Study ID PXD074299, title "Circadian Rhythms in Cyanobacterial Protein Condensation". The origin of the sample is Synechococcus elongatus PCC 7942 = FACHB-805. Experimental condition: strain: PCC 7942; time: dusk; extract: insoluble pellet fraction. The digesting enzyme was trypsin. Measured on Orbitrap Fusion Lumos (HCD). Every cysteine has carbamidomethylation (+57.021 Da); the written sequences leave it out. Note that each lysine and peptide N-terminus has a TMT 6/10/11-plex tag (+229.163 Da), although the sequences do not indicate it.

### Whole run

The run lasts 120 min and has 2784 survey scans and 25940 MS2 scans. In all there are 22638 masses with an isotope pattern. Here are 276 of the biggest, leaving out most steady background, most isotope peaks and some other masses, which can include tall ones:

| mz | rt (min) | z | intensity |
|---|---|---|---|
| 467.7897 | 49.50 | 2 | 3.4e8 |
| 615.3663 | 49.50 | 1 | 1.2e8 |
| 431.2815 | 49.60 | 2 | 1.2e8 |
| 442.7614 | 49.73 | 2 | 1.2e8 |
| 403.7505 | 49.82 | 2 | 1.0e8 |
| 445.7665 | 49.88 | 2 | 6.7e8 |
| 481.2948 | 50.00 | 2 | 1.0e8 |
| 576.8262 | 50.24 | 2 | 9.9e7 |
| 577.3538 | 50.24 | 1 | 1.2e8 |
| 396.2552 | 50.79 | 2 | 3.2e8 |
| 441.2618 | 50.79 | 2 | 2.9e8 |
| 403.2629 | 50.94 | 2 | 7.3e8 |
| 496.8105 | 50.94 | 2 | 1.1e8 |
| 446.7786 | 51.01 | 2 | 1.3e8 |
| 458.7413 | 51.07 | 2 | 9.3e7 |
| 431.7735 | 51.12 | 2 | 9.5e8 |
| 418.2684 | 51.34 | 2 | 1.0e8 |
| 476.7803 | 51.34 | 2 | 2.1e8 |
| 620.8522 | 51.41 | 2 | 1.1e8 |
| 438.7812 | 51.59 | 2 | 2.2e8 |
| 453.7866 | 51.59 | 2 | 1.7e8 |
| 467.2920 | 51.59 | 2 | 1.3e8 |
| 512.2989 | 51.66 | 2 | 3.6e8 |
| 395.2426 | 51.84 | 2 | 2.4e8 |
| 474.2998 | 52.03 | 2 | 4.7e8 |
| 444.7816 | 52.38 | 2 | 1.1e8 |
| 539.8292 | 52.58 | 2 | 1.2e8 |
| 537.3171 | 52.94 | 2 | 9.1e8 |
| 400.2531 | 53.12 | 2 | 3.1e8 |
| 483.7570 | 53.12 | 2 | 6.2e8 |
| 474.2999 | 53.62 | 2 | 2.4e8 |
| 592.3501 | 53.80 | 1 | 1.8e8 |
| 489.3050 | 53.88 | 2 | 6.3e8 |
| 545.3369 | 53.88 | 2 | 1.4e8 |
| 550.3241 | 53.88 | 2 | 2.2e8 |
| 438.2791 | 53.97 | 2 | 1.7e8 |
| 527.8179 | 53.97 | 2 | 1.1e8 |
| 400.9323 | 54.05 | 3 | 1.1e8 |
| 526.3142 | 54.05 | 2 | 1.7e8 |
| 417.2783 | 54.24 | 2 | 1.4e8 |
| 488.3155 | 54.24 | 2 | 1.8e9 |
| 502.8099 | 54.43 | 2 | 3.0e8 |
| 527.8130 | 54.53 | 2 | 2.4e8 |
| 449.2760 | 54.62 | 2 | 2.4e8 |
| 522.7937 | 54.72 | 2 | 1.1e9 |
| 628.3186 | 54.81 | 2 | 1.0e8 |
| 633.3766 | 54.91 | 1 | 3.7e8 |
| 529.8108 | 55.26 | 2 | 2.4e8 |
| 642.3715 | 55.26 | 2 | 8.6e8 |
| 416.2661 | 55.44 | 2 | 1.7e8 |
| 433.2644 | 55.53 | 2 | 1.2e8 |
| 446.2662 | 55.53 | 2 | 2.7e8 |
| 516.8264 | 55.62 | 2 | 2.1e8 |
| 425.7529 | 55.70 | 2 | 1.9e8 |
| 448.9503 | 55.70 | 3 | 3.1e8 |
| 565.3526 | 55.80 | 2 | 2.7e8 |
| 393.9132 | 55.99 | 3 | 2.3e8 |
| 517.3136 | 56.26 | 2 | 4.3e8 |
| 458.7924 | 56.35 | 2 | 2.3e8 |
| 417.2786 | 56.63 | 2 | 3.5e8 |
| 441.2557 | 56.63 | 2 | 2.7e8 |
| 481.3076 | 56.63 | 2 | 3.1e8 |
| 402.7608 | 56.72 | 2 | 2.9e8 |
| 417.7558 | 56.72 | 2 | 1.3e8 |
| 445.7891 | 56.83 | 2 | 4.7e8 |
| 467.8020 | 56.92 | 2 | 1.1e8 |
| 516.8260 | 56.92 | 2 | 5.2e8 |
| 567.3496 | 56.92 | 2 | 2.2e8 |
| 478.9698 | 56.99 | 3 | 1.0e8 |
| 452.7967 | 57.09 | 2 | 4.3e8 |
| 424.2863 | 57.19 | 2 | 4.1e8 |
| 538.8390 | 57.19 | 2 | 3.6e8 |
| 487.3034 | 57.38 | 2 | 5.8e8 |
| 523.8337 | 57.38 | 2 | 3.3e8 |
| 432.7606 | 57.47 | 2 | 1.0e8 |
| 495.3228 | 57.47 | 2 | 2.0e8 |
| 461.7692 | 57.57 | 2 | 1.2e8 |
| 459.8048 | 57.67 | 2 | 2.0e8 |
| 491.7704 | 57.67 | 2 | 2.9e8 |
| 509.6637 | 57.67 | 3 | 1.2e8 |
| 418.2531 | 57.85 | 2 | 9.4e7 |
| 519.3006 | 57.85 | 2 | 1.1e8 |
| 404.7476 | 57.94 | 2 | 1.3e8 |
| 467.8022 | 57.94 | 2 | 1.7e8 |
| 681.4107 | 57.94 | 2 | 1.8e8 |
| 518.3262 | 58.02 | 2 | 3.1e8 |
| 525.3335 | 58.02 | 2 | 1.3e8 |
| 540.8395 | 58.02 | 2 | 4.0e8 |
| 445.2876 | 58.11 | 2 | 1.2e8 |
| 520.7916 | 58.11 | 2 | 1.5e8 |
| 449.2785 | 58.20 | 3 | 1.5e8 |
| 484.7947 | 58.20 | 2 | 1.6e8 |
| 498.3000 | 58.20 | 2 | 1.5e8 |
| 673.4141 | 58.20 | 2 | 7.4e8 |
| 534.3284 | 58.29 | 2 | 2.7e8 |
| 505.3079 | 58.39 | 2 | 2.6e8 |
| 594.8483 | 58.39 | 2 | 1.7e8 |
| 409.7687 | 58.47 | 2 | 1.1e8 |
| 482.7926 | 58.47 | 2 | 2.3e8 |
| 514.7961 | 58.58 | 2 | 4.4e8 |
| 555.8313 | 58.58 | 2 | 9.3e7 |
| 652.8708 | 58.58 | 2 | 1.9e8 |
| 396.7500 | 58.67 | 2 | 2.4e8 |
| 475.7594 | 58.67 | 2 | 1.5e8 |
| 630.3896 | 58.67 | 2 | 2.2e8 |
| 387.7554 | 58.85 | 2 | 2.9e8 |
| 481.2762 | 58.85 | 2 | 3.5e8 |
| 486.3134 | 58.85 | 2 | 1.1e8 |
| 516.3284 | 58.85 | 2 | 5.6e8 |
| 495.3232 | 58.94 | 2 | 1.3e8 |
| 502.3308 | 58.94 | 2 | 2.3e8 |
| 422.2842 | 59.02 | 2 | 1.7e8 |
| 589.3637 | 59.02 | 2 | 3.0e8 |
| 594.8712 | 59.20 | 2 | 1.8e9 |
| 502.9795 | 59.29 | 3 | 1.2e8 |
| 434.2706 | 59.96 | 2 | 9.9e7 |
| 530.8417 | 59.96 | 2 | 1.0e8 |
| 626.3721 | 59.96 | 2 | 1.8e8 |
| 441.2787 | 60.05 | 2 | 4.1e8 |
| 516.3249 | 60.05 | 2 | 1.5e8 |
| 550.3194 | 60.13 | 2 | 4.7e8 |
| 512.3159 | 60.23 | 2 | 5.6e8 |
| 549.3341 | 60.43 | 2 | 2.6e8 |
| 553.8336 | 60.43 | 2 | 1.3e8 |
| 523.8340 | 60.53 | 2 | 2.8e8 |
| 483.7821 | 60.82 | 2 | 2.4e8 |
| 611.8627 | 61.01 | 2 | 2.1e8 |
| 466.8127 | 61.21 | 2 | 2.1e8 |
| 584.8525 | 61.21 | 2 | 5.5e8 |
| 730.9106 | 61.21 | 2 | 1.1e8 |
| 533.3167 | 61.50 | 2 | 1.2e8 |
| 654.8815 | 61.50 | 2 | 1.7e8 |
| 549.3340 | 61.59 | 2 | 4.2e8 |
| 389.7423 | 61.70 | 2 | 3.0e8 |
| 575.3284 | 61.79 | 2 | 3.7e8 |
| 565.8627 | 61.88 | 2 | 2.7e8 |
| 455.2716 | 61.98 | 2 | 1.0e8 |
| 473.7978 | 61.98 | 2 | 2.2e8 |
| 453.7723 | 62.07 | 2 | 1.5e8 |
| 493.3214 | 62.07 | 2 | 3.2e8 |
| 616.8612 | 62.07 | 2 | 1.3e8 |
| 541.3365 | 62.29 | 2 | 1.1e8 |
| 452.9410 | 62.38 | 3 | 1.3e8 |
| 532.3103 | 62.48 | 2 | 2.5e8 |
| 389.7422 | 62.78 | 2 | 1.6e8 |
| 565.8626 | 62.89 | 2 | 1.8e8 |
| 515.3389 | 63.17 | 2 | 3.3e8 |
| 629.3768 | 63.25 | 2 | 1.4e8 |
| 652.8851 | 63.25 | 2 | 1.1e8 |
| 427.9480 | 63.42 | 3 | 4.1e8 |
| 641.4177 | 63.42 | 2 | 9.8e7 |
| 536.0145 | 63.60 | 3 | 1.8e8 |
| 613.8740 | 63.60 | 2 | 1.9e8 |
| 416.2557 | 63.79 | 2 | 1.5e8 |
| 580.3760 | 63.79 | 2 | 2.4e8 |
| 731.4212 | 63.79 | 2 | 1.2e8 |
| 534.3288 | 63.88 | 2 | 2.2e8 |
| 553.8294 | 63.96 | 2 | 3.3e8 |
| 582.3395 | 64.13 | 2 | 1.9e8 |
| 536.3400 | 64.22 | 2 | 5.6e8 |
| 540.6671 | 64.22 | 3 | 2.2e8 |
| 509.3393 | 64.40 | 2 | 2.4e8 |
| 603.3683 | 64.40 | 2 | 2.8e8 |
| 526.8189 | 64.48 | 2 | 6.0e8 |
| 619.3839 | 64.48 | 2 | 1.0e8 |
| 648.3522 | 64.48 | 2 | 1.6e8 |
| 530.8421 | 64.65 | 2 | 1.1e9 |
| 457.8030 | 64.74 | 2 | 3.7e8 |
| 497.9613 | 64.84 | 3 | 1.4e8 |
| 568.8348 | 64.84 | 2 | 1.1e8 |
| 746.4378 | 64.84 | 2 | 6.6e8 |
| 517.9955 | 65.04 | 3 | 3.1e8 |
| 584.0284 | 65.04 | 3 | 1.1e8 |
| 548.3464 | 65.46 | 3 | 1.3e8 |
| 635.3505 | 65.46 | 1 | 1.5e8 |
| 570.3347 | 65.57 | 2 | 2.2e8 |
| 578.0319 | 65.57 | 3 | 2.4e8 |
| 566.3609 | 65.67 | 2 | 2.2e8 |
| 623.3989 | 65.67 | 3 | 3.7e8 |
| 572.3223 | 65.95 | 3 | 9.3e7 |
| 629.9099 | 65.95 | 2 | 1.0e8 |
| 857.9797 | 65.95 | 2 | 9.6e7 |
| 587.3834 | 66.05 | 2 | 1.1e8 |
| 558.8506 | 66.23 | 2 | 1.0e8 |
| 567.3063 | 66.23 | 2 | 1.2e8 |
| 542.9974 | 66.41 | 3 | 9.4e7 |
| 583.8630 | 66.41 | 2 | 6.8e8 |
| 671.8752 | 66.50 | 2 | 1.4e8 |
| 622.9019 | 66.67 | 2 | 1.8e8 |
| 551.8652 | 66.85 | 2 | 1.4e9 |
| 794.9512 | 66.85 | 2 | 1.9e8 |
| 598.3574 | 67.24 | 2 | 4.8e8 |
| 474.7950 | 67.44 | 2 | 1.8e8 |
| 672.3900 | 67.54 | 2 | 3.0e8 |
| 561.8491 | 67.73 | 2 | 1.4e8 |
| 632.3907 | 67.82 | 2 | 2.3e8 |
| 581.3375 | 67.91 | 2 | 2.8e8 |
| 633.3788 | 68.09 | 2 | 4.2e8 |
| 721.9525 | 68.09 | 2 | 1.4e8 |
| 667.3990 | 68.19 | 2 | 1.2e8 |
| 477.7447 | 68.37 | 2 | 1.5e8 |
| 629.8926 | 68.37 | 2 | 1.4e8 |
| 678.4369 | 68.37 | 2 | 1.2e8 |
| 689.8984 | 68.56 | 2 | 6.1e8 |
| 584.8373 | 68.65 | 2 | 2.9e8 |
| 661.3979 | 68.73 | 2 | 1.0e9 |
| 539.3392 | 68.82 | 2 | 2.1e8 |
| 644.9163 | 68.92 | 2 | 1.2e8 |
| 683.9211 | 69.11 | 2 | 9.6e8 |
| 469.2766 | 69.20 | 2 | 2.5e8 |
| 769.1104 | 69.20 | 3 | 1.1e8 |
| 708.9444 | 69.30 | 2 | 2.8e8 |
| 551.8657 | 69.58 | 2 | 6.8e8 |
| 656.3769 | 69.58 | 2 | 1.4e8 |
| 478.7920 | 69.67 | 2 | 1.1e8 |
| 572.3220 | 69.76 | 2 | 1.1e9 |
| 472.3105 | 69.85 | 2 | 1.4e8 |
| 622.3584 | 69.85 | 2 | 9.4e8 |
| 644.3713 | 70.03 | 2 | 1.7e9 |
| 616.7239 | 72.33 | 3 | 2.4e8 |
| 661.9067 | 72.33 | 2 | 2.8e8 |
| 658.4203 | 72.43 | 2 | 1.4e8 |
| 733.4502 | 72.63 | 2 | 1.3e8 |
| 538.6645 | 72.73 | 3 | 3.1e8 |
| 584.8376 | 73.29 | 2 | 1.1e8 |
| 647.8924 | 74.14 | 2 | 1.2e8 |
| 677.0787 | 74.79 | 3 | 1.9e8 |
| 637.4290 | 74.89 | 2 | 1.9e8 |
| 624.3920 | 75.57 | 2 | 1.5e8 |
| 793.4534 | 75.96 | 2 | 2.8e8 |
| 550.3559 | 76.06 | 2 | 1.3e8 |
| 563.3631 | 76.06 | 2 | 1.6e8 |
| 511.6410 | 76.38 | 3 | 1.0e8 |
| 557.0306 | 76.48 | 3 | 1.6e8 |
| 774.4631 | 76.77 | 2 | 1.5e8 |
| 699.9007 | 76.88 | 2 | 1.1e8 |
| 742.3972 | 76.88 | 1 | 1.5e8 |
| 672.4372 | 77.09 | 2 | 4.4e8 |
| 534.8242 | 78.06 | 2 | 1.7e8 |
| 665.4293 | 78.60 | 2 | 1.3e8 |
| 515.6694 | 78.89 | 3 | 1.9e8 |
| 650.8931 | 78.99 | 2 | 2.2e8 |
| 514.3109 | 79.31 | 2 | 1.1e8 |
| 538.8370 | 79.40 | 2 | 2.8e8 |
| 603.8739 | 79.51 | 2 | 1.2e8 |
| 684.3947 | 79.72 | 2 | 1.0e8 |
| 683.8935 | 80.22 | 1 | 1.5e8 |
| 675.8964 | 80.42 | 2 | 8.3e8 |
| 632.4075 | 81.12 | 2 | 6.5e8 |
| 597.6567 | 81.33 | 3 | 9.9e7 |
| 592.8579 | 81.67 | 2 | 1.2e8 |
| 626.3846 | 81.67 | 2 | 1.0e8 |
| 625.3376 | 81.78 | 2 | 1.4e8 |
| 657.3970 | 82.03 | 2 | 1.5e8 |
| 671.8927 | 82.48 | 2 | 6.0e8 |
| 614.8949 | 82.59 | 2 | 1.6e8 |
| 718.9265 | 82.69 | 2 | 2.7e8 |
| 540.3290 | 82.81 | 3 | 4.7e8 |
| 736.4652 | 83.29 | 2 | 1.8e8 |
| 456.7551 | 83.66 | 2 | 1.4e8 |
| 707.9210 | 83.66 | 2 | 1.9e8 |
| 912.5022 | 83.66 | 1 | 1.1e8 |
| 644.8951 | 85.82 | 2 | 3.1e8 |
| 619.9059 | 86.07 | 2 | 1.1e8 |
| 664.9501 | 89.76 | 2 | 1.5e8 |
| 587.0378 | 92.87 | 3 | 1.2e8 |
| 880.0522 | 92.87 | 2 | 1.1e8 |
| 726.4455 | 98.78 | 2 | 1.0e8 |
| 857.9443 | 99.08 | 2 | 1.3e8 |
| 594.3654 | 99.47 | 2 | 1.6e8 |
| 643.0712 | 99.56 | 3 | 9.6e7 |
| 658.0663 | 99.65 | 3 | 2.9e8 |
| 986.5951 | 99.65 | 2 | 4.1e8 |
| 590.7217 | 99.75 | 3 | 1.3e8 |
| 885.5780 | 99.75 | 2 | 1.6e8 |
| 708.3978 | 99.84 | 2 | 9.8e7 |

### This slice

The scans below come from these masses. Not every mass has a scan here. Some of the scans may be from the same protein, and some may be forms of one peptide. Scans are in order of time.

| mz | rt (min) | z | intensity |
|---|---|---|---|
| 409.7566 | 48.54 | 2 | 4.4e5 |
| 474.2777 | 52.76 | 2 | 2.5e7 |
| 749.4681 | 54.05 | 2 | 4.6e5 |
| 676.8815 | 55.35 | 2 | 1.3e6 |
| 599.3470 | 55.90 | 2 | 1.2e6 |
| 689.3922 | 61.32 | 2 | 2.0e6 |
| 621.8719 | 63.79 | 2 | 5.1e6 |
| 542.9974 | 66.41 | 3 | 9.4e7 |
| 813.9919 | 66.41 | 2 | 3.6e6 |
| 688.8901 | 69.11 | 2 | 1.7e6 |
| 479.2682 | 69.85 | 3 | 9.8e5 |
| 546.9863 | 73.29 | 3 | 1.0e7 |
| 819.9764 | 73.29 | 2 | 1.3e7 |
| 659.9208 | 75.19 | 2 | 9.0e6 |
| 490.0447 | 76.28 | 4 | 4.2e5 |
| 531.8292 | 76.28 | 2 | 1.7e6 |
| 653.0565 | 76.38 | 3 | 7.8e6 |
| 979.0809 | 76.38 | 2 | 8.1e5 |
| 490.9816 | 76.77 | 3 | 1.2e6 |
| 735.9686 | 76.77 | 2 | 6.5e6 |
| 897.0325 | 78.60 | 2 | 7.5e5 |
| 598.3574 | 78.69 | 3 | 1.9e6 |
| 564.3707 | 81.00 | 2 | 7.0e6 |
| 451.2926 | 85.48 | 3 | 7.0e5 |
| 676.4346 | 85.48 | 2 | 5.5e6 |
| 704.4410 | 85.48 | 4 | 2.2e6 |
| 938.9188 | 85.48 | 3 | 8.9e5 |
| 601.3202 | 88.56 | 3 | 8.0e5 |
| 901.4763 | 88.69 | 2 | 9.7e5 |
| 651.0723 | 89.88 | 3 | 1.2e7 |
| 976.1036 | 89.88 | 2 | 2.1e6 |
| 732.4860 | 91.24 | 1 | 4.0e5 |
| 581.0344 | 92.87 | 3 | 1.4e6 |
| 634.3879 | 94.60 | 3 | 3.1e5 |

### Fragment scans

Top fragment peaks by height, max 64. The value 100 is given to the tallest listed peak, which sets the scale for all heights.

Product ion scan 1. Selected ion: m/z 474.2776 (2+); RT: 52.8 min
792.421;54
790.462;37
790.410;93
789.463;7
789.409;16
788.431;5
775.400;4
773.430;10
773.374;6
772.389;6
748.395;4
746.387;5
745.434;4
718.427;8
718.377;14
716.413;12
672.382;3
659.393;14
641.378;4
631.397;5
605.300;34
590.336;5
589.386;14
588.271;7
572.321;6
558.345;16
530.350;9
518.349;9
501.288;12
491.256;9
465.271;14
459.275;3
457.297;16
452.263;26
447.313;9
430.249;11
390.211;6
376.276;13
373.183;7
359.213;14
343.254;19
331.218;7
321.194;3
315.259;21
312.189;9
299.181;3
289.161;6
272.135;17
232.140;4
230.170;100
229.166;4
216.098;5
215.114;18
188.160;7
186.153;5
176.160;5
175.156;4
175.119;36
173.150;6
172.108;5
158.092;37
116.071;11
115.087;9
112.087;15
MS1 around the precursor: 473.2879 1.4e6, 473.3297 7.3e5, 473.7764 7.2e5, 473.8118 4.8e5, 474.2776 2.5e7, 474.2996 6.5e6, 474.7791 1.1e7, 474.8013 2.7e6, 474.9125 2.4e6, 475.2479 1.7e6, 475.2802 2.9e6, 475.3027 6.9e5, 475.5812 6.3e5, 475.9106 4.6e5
Matches: {"INTTGGR": "confident"}
Source protein: Acetylglutamate kinase (argB, Q6V1L5)
Labelled peaks: 112.087 R-NH3 immonium, 158.092 y1-NH3, 175.119 y1, 215.114 y2-NH3, 216.098 int(TGG), 230.170 whole tag, 232.140 y2, 272.135 y3-NH3, 289.161 y3, 315.259 a1, 343.254 b1, 373.183 y4-NH3, 390.211 y4, 457.297 b2, 465.271 precursor-H2O++, 491.256 y5, 530.350 a3, 558.345 b3, 588.271 y6-NH3, 605.300 y6, 631.397 a4, 641.378 b4-H2O, 659.393 b4, 716.413 b5, 745.434 a6, 773.430 b6

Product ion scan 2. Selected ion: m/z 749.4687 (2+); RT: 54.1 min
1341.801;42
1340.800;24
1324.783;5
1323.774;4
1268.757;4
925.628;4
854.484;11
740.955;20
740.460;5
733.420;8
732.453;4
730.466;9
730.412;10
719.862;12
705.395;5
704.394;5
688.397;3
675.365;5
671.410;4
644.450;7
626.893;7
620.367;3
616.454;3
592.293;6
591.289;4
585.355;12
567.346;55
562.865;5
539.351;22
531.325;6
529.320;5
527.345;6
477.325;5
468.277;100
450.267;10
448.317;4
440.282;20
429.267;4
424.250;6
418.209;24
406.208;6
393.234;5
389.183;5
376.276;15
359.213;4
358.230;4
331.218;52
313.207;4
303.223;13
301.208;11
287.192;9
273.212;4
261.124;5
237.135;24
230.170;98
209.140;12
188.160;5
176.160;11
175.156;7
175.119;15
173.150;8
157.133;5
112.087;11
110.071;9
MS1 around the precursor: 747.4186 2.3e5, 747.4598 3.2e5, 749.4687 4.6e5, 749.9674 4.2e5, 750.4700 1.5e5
Matches: {"GKPLAQAQAR": "probable"}
Source protein: Probable small ribosomal subunit protein cS23 (mut3G, O05161)
Labelled peaks: 112.087 R-NH3 immonium, 175.119 y1, 230.170 whole tag, 287.192 b1, 527.345 b6++, 562.865 b7++, 616.454 a2, 626.893 b8++, 644.450 b2, 740.460 precursor-H2O++, 740.955 precursor-NH3++, 854.484 y8, 925.628 b5

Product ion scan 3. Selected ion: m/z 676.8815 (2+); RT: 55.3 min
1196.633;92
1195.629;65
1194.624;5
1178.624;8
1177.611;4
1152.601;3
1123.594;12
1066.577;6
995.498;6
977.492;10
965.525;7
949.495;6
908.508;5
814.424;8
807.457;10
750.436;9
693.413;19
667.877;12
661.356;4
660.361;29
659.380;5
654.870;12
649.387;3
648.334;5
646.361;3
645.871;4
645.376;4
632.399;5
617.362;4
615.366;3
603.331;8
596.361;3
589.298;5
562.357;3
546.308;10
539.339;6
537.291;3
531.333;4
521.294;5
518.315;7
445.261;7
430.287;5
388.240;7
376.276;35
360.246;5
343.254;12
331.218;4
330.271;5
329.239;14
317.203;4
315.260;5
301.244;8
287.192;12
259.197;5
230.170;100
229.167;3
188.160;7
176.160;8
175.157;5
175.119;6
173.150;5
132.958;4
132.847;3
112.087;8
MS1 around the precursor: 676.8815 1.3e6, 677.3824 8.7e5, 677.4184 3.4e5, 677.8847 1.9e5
Matches: {"GTGTGGPGYK": "confident"}
Source protein: Peptidyl-prolyl cis-trans isomerase (rot, P29820)
Labelled peaks: 230.170 whole tag, 259.197 a1, 287.192 b1, 360.246 a2, 376.276 y1, 388.240 b2, 445.261 b3, 518.315 a4, 539.339 y2, 546.308 b4, 596.361 y3, 603.331 b5, 667.877 precursor-H2O++, 693.413 y4, 750.436 y5, 807.457 y6, 814.424 b8, 908.508 y7, 949.495 a9, 965.525 y8, 977.492 b9, 1066.577 y9

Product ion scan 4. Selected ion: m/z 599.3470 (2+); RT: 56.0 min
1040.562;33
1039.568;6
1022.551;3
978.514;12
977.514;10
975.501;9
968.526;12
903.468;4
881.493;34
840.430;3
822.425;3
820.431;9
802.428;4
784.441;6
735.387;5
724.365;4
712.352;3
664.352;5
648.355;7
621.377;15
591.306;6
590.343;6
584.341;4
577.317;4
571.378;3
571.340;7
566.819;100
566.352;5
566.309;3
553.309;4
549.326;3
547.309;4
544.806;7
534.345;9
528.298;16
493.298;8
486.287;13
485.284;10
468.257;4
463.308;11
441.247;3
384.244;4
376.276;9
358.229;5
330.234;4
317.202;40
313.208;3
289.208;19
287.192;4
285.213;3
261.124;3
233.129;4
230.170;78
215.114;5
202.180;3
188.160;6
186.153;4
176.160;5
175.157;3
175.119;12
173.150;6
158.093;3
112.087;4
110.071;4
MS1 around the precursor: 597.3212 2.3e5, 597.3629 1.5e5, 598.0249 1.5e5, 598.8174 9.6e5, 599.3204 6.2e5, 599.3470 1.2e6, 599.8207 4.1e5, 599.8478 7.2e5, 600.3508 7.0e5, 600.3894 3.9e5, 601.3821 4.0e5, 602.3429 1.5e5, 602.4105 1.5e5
Matches: {"SPYSASK": "confident"}
Source protein: dTDP-glucose 4,6-dehydratase (Synpcc7942_2100, Q31LD9)
Labelled peaks: 230.170 whole tag, 289.208 a1, 317.202 b1, 376.276 y1, 441.247 y6++, 463.308 y2, 534.345 y3, 549.326 a3, 577.317 b3, 590.343 precursor-H2O++, 621.377 y4, 664.352 b4, 735.387 b5, 784.441 y5, 822.425 b6, 881.493 y6

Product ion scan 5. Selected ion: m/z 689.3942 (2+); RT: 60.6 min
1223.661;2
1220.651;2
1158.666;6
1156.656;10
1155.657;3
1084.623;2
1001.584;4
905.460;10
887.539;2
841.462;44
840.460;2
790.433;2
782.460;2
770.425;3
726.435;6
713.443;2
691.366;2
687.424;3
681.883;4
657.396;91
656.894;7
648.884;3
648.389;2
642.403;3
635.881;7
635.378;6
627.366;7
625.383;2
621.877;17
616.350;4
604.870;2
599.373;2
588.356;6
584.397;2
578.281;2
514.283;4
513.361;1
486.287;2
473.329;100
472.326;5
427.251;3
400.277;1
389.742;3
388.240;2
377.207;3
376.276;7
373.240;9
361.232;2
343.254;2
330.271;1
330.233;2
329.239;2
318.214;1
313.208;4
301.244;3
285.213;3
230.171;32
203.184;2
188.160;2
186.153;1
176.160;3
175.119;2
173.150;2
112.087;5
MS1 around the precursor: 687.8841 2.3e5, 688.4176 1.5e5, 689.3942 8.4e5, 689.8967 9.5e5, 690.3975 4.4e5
Matches: {"M(ox)NSLVDPK": "confident"}
Source protein: Polyphosphate kinase (ppk, Q31MX3)
Labelled peaks: 230.171 whole tag, 376.276 y1, 377.207 b1, 427.251 b2-CH4SO, 473.329 y2, 514.283 b3-CH4SO, 578.281 b3, 588.356 y3, 627.366 b4-CH4SO, 657.396 precursor-CH4SO++, 687.424 y4, 691.366 b4, 726.435 b5-CH4SO, 790.433 b5, 841.462 b6-CH4SO, 887.539 y6, 905.460 b6, 1001.584 y7

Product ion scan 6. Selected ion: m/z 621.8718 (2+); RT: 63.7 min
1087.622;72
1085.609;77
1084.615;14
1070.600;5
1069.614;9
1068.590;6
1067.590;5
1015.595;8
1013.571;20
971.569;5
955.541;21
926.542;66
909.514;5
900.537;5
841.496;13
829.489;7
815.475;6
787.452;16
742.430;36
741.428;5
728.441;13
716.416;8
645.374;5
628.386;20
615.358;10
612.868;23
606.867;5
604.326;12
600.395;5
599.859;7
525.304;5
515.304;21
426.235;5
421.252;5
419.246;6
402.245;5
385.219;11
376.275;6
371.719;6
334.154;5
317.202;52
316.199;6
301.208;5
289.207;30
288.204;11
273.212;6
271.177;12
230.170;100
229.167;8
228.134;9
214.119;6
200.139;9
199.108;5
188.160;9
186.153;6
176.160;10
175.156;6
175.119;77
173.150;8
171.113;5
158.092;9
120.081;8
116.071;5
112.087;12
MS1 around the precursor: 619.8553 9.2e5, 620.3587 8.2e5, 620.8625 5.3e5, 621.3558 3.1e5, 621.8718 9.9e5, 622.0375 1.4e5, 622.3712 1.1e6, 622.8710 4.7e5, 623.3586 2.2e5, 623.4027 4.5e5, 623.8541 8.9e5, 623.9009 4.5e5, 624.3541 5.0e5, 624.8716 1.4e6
Matches: {"SPTINVNIR": "confident"}
Source protein: Ycf34 (Synpcc7942_1460, Q31N79)
Labelled peaks: 112.087 R-NH3 immonium, 158.092 y1-NH3, 171.113 int(PT-CO), 175.119 y1, 199.108 int(PT), 200.139 int(IN-CO), 214.119 int(NV), 228.134 int(IN), 230.170 whole tag, 271.177 y2-NH3, 288.204 y2, 289.207 a1, 317.202 b1, 385.219 y3-NH3, 402.245 y3, 426.235 int(PTIN), 515.304 b3, 525.304 int(PTINV), 600.395 a4, 612.868 precursor-H2O++, 615.358 y5, 628.386 b4, 728.441 y6, 742.430 b5, 829.489 y7, 841.496 b6, 909.514 y8-NH3, 926.542 y8, 955.541 b7

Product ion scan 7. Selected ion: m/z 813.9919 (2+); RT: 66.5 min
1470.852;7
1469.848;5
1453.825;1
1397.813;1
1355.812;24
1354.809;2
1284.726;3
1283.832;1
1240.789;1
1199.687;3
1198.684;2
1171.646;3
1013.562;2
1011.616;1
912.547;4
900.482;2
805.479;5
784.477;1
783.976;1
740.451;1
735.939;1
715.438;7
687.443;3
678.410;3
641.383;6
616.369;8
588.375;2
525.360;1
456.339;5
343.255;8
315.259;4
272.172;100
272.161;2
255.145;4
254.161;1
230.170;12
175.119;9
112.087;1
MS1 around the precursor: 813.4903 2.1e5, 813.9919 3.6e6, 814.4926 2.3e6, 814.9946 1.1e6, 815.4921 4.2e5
Matches: {"LLCVPAKDPR": "confident"}
Source protein: Inorganic pyrophosphatase (ppa, Q31NF6)
Labelled peaks: 112.087 R-NH3 immonium, 175.119 y1, 230.170 whole tag, 254.161 y2-H2O, 255.145 y2-NH3, 272.172 y2, 315.259 a1, 343.255 b1, 456.339 b2, 588.375 a3, 616.369 b3, 641.383 int(PAKD), 678.410 b8++, 687.443 a4, 715.438 b4, 805.479 precursor-NH3++, 912.547 y6, 1011.616 y7, 1171.646 y8, 1240.789 b7, 1284.726 y9, 1355.812 b8

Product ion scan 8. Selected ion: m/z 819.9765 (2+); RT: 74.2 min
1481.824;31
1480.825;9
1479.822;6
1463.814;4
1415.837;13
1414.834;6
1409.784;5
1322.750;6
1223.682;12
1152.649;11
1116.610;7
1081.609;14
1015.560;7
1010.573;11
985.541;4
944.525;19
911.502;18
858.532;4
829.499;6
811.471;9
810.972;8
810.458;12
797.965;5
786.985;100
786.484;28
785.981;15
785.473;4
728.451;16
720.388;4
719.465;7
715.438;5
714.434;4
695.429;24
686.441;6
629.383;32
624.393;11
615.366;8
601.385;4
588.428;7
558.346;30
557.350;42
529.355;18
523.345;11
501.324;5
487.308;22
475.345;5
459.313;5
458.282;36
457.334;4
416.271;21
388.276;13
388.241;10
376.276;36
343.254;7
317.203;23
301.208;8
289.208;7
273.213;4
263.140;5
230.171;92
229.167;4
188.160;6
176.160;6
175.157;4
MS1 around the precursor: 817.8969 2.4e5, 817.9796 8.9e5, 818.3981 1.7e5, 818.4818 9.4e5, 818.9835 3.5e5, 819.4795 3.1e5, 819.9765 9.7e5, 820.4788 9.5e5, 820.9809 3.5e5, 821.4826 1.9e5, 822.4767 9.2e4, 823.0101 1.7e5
Matches: {"SVAAAVTDATFK": "confident"}
Source protein: Thioredoxin 1 (trxA, P12243)
Labelled peaks: 230.171 whole tag, 289.208 a1, 317.203 b1, 376.276 y1, 388.276 a2, 416.271 b2, 459.313 a3, 487.308 b3, 523.345 y2, 558.346 b4, 601.385 a5, 624.393 y3, 629.383 b5, 695.429 y4, 728.451 b6, 810.458 y5, 810.972 precursor-H2O++, 811.471 precursor-NH3++, 829.499 b7, 911.502 y6, 944.525 b8, 1010.573 y7, 1015.560 b9, 1081.609 y8, 1116.610 b10, 1152.649 y9, 1223.682 y10, 1322.750 y11

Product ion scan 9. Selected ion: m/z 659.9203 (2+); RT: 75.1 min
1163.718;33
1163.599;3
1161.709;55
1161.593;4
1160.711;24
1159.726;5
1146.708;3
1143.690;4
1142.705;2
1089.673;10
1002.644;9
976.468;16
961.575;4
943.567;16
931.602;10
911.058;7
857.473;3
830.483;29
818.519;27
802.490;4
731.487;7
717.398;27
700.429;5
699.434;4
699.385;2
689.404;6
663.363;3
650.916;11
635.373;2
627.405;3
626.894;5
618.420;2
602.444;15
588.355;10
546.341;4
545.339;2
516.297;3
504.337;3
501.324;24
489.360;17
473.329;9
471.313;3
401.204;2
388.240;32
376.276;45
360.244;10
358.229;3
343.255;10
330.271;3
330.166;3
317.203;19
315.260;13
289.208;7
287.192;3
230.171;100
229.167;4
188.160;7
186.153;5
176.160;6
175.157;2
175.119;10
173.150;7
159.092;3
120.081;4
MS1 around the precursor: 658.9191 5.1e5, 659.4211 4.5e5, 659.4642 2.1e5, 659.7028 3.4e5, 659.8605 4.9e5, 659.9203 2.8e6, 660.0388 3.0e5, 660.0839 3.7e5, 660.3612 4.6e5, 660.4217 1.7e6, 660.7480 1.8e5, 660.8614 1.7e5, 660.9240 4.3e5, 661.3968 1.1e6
Matches: {"SAISELIK": "confident"}
Source protein: ANL58 (Synpcc7942_B2655, Q8KUT3)
Labelled peaks: 230.171 whole tag, 289.208 a1, 317.203 b1, 330.166 int(ISE), 360.244 a2, 376.276 y1, 388.240 b2, 401.204 int(AISE), 473.329 a3, 489.360 y2, 501.324 b3, 588.355 b4, 602.444 y3, 650.916 precursor-H2O++, 689.404 a5, 699.385 b5-H2O, 717.398 b5, 731.487 y4, 802.490 a6, 818.519 y5, 830.483 b6, 931.602 y6, 943.567 b7, 1002.644 y7

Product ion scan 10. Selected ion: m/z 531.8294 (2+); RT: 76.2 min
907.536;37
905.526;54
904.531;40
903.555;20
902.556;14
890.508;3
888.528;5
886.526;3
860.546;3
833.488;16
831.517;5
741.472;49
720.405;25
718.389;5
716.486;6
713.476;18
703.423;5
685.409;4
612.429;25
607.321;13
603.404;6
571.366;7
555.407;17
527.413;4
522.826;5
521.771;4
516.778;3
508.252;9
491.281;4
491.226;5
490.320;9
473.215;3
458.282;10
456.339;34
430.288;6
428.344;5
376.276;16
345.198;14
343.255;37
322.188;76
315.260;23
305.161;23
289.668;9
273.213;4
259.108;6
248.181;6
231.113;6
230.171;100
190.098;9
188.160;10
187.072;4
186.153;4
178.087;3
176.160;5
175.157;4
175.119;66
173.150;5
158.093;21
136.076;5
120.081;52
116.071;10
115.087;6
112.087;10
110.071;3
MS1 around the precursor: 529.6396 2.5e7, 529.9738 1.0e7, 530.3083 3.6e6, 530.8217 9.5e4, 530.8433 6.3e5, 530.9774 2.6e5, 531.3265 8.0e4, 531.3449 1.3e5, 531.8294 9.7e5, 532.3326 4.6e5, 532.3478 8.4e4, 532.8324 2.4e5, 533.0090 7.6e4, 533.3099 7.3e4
Matches: {"LLVGEFR": "confident"}
Source protein: SPOR domain-containing protein (Synpcc7942_0795, Q31Q42)
Labelled peaks: 112.087 R-NH3 immonium, 120.081 F immonium, 158.093 y1-NH3, 175.119 y1, 187.072 int(GE), 230.171 whole tag, 305.161 y2-NH3, 315.260 a1, 322.188 y2, 343.255 b1, 428.344 a2, 456.339 b2, 491.226 y4-NH3, 508.252 y4, 522.826 precursor-H2O++, 527.413 a3, 555.407 b3, 607.321 y5, 612.429 b4, 713.476 a5, 720.405 y6, 741.472 b5

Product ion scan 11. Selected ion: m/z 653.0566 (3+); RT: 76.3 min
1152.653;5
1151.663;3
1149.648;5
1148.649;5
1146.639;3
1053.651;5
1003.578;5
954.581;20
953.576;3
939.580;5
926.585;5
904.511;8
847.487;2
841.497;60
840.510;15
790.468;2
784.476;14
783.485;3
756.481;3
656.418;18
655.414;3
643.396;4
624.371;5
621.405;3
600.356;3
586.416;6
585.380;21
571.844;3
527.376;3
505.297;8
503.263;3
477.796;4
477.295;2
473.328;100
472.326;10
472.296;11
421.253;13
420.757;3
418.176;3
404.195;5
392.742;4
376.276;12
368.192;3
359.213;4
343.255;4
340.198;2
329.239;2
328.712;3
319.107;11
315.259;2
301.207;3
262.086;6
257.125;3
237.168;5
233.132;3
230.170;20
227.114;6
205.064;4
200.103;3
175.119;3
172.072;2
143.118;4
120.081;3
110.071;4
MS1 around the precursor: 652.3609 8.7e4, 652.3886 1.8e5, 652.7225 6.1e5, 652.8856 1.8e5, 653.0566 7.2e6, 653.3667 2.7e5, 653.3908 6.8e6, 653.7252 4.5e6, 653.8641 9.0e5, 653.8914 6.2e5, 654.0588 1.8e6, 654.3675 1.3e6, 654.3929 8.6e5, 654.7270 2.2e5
Matches: {"ELIAQGIVGGGM(ox)IPK": "confident"}
Source protein: Acetylglutamate kinase (argB, Q6V1L5)
Labelled peaks: 172.072 int(GGG), 200.103 int(AQ), 205.064 int(GM(ox)), 230.170 whole tag, 237.168 y2++, 257.125 int(AQG), 262.086 int(GGM(ox)), 319.107 int(GGGM(ox)), 359.213 b1, 376.276 y1, 472.296 b2, 473.328 y2, 585.380 b3, 586.416 y3, 656.418 b4, 756.481 a5, 783.485 y6-CH4SO, 784.476 b5, 790.468 y5, 840.510 y7-CH4SO, 841.497 b6, 847.487 y6, 904.511 y7, 926.585 a7, 939.580 y8-CH4SO, 954.581 b7, 1003.578 y8, 1053.651 b8

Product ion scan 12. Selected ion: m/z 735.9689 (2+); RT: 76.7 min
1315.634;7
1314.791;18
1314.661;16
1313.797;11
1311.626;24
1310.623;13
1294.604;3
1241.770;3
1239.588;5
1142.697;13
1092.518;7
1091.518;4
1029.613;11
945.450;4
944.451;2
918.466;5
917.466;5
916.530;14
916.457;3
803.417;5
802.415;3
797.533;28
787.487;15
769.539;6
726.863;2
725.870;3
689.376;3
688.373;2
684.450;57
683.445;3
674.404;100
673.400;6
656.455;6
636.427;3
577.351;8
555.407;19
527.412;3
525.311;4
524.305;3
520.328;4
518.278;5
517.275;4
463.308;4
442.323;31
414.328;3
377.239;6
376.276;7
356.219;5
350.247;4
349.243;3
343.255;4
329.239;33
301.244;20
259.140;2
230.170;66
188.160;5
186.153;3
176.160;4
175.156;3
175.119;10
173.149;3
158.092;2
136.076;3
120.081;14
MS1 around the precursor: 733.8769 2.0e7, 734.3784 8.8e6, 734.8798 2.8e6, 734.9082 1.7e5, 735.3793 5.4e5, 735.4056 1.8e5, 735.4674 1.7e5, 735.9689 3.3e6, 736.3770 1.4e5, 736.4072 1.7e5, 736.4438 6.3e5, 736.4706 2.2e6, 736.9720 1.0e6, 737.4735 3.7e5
Matches: {"VLIEIPGGSK": "confident"}
Source protein: Inorganic pyrophosphatase (ppa, Q31NF6)
Labelled peaks: 230.170 whole tag, 301.244 a1, 329.239 b1, 356.219 int(LIE), 376.276 y1, 414.328 a2, 442.323 b2, 463.308 y2, 520.328 y3, 527.412 a3, 555.407 b3, 577.351 y4, 656.455 a4, 674.404 y5, 684.450 b4, 769.539 a5, 787.487 y6, 797.533 b5, 916.530 y7, 1029.613 y8, 1142.697 y9

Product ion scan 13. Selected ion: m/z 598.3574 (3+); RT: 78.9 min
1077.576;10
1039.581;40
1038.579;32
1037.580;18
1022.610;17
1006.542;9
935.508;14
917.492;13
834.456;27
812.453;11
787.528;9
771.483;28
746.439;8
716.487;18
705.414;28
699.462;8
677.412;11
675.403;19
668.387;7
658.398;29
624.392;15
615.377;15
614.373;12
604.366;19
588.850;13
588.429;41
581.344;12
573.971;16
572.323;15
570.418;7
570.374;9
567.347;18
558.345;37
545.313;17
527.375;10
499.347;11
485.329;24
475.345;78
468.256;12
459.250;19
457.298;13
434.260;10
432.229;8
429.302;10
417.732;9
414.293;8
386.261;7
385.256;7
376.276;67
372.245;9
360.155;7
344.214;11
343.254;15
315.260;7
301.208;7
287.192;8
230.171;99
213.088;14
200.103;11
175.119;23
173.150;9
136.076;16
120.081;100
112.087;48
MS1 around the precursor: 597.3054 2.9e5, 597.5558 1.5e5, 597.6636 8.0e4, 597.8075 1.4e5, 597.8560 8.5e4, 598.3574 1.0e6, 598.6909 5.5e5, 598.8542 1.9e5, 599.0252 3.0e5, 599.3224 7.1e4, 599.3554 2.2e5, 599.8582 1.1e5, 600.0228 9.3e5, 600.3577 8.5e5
Matches: {"LTNFETAAQIVK": "confident"}
Source protein: protein O-GlcNAc transferase (Synpcc7942_0051, Q31S86)
Labelled peaks: 120.081 F immonium, 230.171 whole tag, 315.260 a1, 343.254 b1, 376.276 y1, 475.345 y2, 558.345 b3, 570.418 y3-H2O, 588.429 y3, 677.412 a4, 699.462 y4-NH3, 705.414 b4, 716.487 y4, 787.528 y5, 834.456 b5, 917.492 b6-H2O, 935.508 b6, 1006.542 b7, 1077.576 b8

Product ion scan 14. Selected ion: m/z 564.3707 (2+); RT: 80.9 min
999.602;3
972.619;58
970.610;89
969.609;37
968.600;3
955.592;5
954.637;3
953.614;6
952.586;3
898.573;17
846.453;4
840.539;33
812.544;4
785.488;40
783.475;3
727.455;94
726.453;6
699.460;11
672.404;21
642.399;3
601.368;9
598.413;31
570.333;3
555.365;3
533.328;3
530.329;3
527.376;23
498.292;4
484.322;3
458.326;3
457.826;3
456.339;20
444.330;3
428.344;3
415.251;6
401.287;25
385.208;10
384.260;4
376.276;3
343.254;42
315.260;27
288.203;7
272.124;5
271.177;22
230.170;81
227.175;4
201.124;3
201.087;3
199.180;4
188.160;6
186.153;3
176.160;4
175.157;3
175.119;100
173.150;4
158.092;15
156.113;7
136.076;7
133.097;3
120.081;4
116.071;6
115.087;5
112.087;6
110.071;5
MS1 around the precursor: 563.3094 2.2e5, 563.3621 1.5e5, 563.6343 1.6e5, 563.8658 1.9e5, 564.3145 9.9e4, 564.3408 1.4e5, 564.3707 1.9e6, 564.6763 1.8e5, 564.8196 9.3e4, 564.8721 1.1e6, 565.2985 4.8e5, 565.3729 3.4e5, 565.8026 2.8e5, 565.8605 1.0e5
Matches: {"LLAAEILR": "confident"}
Source protein: protein O-GlcNAc transferase (Synpcc7942_0051, Q31S86)
Labelled peaks: 112.087 R-NH3 immonium, 158.092 y1-NH3, 175.119 y1, 199.180 int(IL-CO), 201.087 int(AE), 227.175 int(IL), 230.170 whole tag, 271.177 y2-NH3, 272.124 int(AAE), 288.203 y2, 315.260 a1, 343.254 b1, 384.260 y3-NH3, 385.208 int(LAAE), 401.287 y3, 428.344 a2, 456.339 b2, 527.376 b3, 530.329 y4, 555.365 precursor-H2O++, 598.413 b4, 601.368 y5, 672.404 y6, 699.460 a5, 727.455 b5, 785.488 y7, 812.544 a6, 840.539 b6

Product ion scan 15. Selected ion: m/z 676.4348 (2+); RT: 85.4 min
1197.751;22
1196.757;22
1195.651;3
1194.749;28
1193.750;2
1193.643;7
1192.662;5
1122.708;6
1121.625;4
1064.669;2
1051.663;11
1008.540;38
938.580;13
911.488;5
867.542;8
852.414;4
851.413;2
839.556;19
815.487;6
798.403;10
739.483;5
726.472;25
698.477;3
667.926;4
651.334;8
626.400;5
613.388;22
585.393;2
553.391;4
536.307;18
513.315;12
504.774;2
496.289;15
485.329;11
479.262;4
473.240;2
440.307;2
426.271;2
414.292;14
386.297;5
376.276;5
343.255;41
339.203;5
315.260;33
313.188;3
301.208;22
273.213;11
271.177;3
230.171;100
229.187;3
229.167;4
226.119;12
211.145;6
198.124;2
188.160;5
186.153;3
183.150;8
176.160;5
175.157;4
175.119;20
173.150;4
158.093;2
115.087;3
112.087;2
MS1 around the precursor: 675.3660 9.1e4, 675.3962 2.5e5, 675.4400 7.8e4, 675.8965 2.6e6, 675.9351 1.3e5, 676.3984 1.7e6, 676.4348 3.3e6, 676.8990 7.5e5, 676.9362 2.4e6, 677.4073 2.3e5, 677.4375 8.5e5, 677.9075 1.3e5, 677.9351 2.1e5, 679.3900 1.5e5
Matches: {"ALAQLLPQLR": "confident"}
Source protein: dITP/XTP pyrophosphatase (Synpcc7942_1266, Q31NS3)
Labelled peaks: 112.087 R-NH3 immonium, 158.093 y1-NH3, 175.119 y1, 230.171 whole tag, 271.177 y2-NH3, 273.213 a1, 301.208 b1, 313.188 int(LAQ), 339.203 int(LPQ), 386.297 a2, 414.292 b2, 426.271 int(LAQL), 485.329 b3, 496.289 y4-NH3, 513.315 y4, 585.393 a4, 613.388 b4, 626.400 y5, 667.926 precursor-NH3++, 698.477 a5, 726.472 b5, 739.483 y6, 839.556 b6, 867.542 y7, 938.580 y8, 1051.663 y9, 1064.669 b8
Looks chimeric with: LPLFDCK/2 at m/z 675.90, with 376.276 y1, 440.307 b2, 536.307 y2, 553.391 b3, 651.334 y3, 798.403 y4, 815.487 b5, 911.488 y5, 1008.540 y6

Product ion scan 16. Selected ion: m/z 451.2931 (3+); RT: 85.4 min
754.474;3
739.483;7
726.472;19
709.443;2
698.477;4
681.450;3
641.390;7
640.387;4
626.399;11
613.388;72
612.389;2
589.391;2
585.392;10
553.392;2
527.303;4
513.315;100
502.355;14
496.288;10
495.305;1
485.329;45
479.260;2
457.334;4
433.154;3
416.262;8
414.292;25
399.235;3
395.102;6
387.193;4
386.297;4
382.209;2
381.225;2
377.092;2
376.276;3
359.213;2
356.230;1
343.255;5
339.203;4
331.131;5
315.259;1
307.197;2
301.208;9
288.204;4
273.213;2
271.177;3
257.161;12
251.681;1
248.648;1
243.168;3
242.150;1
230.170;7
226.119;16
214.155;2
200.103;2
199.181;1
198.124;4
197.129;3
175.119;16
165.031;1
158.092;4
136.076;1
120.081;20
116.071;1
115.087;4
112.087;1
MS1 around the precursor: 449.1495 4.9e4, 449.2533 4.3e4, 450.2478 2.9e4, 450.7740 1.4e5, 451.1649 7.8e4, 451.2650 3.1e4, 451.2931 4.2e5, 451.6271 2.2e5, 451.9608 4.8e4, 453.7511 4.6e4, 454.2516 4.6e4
The same neutral mass as scan 15, in a different charge state and at about the same time. The peaks in common include scan 15's b2, b3, b4, b5, y1, y4, y5 and y6.
Matches: {"ALAQLLPQLR": "confident"}
Source protein: dITP/XTP pyrophosphatase (Synpcc7942_1266, Q31NS3)
Labelled peaks: 112.087 R-NH3 immonium, 158.092 y1-NH3, 175.119 y1, 198.124 int(PQ-CO), 200.103 int(AQ), 214.155 int(QL-CO), 226.119 int(PQ), 230.170 whole tag, 242.150 int(QL), 248.648 y4-NH3++, 257.161 y4++, 271.177 y2-NH3, 273.213 a1, 288.204 y2, 301.208 b1, 339.203 int(LPQ), 386.297 a2, 399.235 y3-NH3, 414.292 b2, 416.262 y3, 457.334 a3, 485.329 b3, 495.305 y4-H2O, 496.288 y4-NH3, 513.315 y4, 585.392 a4, 613.388 b4, 626.399 y5, 698.477 a5, 709.443 b5-NH3, 726.472 b5, 739.483 y6

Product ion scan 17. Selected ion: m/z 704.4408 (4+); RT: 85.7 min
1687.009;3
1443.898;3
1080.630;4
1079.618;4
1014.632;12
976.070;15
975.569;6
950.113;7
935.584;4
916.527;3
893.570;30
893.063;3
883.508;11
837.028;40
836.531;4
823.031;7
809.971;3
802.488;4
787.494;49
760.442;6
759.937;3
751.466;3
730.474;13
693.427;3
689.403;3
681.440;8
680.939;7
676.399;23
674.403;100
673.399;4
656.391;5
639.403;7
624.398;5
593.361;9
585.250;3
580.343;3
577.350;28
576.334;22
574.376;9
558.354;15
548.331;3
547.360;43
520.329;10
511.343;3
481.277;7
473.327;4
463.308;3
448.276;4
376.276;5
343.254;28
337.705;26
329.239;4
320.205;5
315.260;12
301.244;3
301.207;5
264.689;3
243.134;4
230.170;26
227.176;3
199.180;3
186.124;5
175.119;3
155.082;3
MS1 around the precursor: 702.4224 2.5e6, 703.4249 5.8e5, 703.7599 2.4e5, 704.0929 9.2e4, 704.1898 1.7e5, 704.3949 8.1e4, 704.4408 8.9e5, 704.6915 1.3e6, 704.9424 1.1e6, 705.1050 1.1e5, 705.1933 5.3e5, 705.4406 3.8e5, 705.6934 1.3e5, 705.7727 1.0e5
Compared with scan 12, this peptide measures about 1343.81 Da heavier. Recurring here: that scan's y1, y2, y3, y4, y5, y6 and y7.
Matches: {"IPAQPKPGLVNVLIEIPGGSK": "confident"}
Source protein: Inorganic pyrophosphatase (ppa, Q31NF6)
Labelled peaks: 155.082 int(PG), 199.180 int(LI-CO), 227.176 int(LI), 230.170 whole tag, 243.134 int(IE), 315.260 a1, 337.705 y5++, 343.254 b1, 376.276 y1, 463.308 y2, 481.277 int(PGLVN), 511.343 b3, 520.329 y3, 547.360 b6++, 577.350 y4, 580.343 int(PGLVNV), 624.398 b8++, 639.403 b4, 656.391 y5-H2O, 674.403 y5, 680.939 b9++, 681.440 b9++ isotope, 730.474 b10++, 751.466 int(PAQPK), 787.494 y6, 837.028 b12++, 893.570 b13++, 916.527 y7, 950.113 b14++, 1014.632 b15++

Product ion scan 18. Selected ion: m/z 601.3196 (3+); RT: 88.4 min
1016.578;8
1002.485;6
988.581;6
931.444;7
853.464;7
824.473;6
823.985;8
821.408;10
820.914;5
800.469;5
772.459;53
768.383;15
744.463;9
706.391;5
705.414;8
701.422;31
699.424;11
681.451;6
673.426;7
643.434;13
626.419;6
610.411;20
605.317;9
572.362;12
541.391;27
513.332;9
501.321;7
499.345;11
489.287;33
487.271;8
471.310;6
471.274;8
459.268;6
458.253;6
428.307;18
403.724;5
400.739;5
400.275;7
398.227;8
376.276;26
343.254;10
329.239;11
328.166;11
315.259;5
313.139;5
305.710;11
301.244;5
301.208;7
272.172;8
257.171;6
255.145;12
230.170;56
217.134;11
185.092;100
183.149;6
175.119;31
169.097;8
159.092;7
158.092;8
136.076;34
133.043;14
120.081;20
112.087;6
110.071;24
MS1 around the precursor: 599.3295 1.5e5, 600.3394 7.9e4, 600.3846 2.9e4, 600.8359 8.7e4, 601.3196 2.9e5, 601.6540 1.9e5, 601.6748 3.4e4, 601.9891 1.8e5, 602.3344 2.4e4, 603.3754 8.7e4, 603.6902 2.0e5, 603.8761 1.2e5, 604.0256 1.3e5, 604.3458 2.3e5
Matches: {"ATSPLTAYYFWPR": "confident"}
Source protein: Probable small ribosomal subunit protein cS23 (mut3G, O05161)
Labelled peaks: 112.087 R-NH3 immonium, 120.081 F immonium, 136.076 Y immonium, 158.092 y1-NH3, 159.092 W immonium, 175.119 y1, 230.170 whole tag, 255.145 y2-NH3, 272.172 y2, 301.208 b1, 458.253 y3, 471.274 b3-H2O, 489.287 b3, 605.317 y4, 699.424 b5, 768.383 y5, 800.469 b6, 931.444 y6, 1002.485 y7

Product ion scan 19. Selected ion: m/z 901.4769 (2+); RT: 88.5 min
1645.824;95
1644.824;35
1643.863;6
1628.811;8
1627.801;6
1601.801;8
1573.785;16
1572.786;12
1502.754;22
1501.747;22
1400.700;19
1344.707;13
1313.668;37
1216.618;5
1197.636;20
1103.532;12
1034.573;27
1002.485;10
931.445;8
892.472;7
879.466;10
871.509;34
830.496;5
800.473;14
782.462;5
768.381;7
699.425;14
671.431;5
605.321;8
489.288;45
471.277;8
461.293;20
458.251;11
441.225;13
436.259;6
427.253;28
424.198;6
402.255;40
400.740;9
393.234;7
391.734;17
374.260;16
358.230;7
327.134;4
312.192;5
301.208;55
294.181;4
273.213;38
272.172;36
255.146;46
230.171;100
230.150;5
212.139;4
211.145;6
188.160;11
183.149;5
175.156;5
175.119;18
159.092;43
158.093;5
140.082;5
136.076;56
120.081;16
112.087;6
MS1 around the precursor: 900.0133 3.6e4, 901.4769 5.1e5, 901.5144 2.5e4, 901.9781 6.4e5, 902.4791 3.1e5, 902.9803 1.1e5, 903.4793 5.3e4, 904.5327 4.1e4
Same neutral mass as scan 18, at another charge and at about the same time. Shared peaks include that scan's b6, y1, y2, y3, y4, y5, y6 and y7.
Matches: {"ATSPLTAYYFWPR": "confident"}
Source protein: Probable small ribosomal subunit protein cS23 (mut3G, O05161)
Labelled peaks: 112.087 R-NH3 immonium, 120.081 F immonium, 136.076 Y immonium, 158.093 y1-NH3, 159.092 W immonium, 175.119 y1, 183.149 int(PL-CO), 211.145 int(PL), 230.171 whole tag, 255.146 y2-NH3, 272.172 y2, 273.213 a1, 294.181 int(PLT-H2O), 301.208 b1, 312.192 int(PLT), 327.134 int(YY), 374.260 a2, 402.255 b2, 441.225 y3-NH3, 458.251 y3, 461.293 a3, 471.277 b3-H2O, 489.288 b3, 605.321 y4, 671.431 a5, 699.425 b5, 768.381 y5, 782.462 b6-H2O, 800.473 b6, 871.509 b7, 892.472 precursor-H2O++, 931.445 y6, 1002.485 y7, 1034.573 b8, 1103.532 y8, 1197.636 b9, 1216.618 y9, 1313.668 y10, 1344.707 b10, 1400.700 y11, 1501.747 y12, 1502.754 y12 isotope

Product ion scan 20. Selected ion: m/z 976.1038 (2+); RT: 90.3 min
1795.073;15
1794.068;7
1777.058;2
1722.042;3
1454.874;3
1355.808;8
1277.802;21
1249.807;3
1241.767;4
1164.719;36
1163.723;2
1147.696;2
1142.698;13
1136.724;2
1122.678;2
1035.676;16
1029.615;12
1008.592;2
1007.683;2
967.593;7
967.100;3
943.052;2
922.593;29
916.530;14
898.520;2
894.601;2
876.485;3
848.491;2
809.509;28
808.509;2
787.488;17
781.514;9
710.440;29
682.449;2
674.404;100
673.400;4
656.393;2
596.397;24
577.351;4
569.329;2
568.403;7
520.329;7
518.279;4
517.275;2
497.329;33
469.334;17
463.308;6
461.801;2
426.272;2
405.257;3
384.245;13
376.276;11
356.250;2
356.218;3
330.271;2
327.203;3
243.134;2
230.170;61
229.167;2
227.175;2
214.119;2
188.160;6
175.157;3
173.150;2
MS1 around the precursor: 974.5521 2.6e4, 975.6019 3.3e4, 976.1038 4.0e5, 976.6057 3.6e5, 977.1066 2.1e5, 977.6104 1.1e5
Compared with scan 12, the neutral mass is about 480.27 Da heavier. Recurring here: scan 12's y2, y3, y4, y5, y6, y7, y8 and y9. Moved by the same mass: that scan's b1 to 809.509 (b6 here), b2 to 922.593 (b7 here), b3 to 1035.676 (b8 here), b4 to 1164.719 (b9 here), b5 to 1277.802 (b10 here).
Matches: {"PGLVNVLIEIPGGSK": "confident"}
Source protein: Inorganic pyrophosphatase (ppa, Q31NF6)
Labelled peaks: 214.119 int(VN), 227.175 int(LI), 230.170 whole tag, 243.134 int(IE), 327.203 int(LVN), 356.218 int(LIE), 356.250 a2, 376.276 y1, 384.245 b2, 426.272 int(LVNV), 463.308 y2, 469.334 a3, 497.329 b3, 520.329 y3, 568.403 a4, 577.351 y4, 596.397 b4, 656.393 y5-H2O, 674.404 y5, 682.449 a5, 710.440 b5, 781.514 a6, 787.488 y6, 809.509 b6, 894.601 a7, 898.520 y7-H2O, 916.530 y7, 922.593 b7, 967.100 precursor-H2O++, 967.593 precursor-NH3++, 1007.683 a8, 1029.615 y8, 1035.676 b8, 1136.724 a9, 1142.698 y9, 1147.696 b9-NH3, 1164.719 b9, 1241.767 y10, 1249.807 a10, 1277.802 b10, 1355.808 y11, 1454.874 y12

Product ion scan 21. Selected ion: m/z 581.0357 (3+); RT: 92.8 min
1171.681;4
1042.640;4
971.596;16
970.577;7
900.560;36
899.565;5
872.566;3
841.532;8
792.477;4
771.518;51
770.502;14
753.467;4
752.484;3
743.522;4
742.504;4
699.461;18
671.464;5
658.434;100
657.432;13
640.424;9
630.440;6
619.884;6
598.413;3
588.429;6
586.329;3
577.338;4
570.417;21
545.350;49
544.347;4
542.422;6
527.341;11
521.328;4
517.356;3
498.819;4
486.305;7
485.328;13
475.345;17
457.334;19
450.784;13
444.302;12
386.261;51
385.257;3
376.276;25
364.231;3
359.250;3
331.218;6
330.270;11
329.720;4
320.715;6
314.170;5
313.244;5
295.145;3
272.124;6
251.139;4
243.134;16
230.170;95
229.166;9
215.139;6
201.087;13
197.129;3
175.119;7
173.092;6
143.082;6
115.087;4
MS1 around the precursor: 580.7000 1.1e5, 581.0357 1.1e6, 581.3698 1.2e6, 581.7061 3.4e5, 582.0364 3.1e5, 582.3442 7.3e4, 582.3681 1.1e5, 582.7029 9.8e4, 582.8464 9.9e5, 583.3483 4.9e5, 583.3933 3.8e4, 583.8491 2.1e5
Matches: no confident match

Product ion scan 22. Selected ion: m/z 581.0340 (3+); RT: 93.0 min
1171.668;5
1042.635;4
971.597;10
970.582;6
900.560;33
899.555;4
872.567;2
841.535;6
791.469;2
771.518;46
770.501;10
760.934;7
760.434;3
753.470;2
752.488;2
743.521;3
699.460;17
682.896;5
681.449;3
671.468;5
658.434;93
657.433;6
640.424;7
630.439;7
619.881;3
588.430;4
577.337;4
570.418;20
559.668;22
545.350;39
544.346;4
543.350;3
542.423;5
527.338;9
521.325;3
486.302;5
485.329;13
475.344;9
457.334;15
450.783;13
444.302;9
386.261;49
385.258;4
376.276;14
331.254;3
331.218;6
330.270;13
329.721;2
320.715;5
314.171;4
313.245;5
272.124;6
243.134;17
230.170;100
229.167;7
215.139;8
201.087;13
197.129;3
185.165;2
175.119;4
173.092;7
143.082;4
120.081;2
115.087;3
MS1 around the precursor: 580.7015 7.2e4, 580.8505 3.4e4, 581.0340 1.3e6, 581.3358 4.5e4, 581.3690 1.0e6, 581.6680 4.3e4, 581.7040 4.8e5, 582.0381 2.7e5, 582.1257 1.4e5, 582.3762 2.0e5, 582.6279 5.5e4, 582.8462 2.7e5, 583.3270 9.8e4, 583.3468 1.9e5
Matches: none found

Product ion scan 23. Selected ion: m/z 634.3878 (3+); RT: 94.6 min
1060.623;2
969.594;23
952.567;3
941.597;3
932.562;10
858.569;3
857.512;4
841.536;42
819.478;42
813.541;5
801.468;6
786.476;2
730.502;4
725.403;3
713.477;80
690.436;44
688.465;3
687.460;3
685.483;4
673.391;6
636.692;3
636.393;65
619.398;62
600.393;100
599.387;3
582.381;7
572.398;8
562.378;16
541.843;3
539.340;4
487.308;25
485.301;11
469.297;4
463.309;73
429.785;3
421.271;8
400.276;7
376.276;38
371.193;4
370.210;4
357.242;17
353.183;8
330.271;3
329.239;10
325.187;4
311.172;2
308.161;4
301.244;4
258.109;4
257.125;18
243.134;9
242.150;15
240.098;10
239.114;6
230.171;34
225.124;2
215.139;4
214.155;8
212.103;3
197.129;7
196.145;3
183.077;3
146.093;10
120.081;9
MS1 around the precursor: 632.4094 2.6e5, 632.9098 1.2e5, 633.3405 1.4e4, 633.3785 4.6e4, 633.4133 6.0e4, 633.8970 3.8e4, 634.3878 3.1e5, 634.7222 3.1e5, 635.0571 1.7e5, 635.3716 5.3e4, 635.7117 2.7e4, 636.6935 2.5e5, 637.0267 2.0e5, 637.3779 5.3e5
Matches: {"VASLLQQIEAGVSK": "confident"}
Source protein: Polyphosphate kinase (ppk, Q31MX3)
Labelled peaks: 214.155 int(LQ-CO), 215.139 int(IE-CO), 225.124 int(IE-H2O), 230.171 whole tag, 240.098 int(EAG-H2O), 242.150 int(LQ), 243.134 int(IE), 257.125 int(QQ), 258.109 int(EAG), 301.244 a1, 329.239 b1, 353.183 int(QIE-H2O), 370.210 int(LQQ), 371.193 int(QIE), 376.276 y1, 400.276 b2, 463.309 y2, 469.297 b3-H2O, 487.308 b3, 562.378 y3, 572.398 a4, 582.381 b4-H2O, 600.393 b4, 619.398 y4, 685.483 a5, 690.436 y5, 713.477 b5, 801.468 y6-H2O, 813.541 a6, 819.478 y6, 841.536 b6, 932.562 y7, 941.597 a7, 952.567 b7-NH3, 969.594 b7, 1060.623 y8

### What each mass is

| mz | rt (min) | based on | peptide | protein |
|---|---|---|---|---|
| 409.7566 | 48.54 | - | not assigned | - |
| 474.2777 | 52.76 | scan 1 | INTTGGR | argB |
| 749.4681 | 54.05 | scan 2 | GKPLAQAQAR | mut3G |
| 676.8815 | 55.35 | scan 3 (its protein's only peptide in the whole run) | GTGTGGPGYK | rot (rests on one peptide) |
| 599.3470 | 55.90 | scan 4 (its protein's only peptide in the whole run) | SPYSASK | dTDP-glucose 4,6-dehydratase (Q31LD9) (rests on one peptide) |
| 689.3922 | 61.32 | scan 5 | M(ox)NSLVDPK | ppk |
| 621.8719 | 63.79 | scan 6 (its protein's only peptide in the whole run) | SPTINVNIR | Ycf34 (Q31N79) (rests on one peptide) |
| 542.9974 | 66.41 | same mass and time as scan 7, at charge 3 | LLCVPAKDPR | ppa |
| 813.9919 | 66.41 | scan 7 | LLCVPAKDPR | ppa |
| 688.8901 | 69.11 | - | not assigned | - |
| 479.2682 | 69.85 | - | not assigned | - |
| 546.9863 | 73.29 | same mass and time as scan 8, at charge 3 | SVAAAVTDATFK | trxA |
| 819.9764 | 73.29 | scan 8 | SVAAAVTDATFK | trxA |
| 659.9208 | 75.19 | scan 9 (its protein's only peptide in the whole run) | SAISELIK | ANL58 (Q8KUT3) (rests on one peptide) |
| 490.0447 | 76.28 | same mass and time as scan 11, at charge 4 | ELIAQGIVGGGM(ox)IPK | argB |
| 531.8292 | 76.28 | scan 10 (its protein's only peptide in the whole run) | LLVGEFR | SPOR domain-containing protein (Q31Q42) (rests on one peptide) |
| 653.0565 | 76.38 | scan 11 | ELIAQGIVGGGM(ox)IPK | argB |
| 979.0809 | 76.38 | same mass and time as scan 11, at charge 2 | ELIAQGIVGGGM(ox)IPK | argB |
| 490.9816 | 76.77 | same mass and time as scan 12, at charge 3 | VLIEIPGGSK | ppa |
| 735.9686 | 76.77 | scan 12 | VLIEIPGGSK | ppa |
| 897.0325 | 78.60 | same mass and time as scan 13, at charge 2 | LTNFETAAQIVK | protein O-GlcNAc transferase (Q31S86) |
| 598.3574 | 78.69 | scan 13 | LTNFETAAQIVK | protein O-GlcNAc transferase (Q31S86) |
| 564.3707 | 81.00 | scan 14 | LLAAEILR | protein O-GlcNAc transferase (Q31S86) |
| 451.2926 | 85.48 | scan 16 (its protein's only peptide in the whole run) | ALAQLLPQLR | dITP/XTP pyrophosphatase (Q31NS3) (rests on one peptide) |
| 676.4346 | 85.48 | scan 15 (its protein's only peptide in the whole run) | ALAQLLPQLR | dITP/XTP pyrophosphatase (Q31NS3) (rests on one peptide) |
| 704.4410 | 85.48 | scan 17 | IPAQPKPGLVNVLIEIPGGSK | ppa |
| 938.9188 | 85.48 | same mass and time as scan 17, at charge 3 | IPAQPKPGLVNVLIEIPGGSK | ppa |
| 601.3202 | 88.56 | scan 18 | ATSPLTAYYFWPR | mut3G |
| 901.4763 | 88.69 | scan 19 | ATSPLTAYYFWPR | mut3G |
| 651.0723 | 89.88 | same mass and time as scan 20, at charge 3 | PGLVNVLIEIPGGSK | ppa |
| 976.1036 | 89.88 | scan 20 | PGLVNVLIEIPGGSK | ppa |
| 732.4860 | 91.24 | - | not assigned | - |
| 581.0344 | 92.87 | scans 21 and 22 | not assigned | - |
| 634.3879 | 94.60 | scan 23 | VASLLQQIEAGVSK | ppk |

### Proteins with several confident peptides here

- Scans 1 and 11: 2 peptides of Acetylglutamate kinase (argB, Q6V1L5). These scans cover residues 118-124 and 234-248 of its 301 residues.
- Scans 2, 18 and 19: 2 peptides of Probable small ribosomal subunit protein cS23 (mut3G, O05161). These scans cover residues 39-51 and 93-102 of its 112 residues.
- Scans 5 and 23: 2 peptides of Polyphosphate kinase (ppk, Q31MX3). These scans cover residues 77-90 and 582-589 of its 731 residues.
- Scans 7, 12, 17 and 20: 4 peptides of Inorganic pyrophosphatase (ppa, Q31NF6). These scans cover residues 6-26 and 104-113 of its 170 residues.
- Scans 13 and 14: 2 peptides of protein O-GlcNAc transferase (Synpcc7942_0051, Q31S86). These scans cover residues 149-156 and 327-338 of its 633 residues.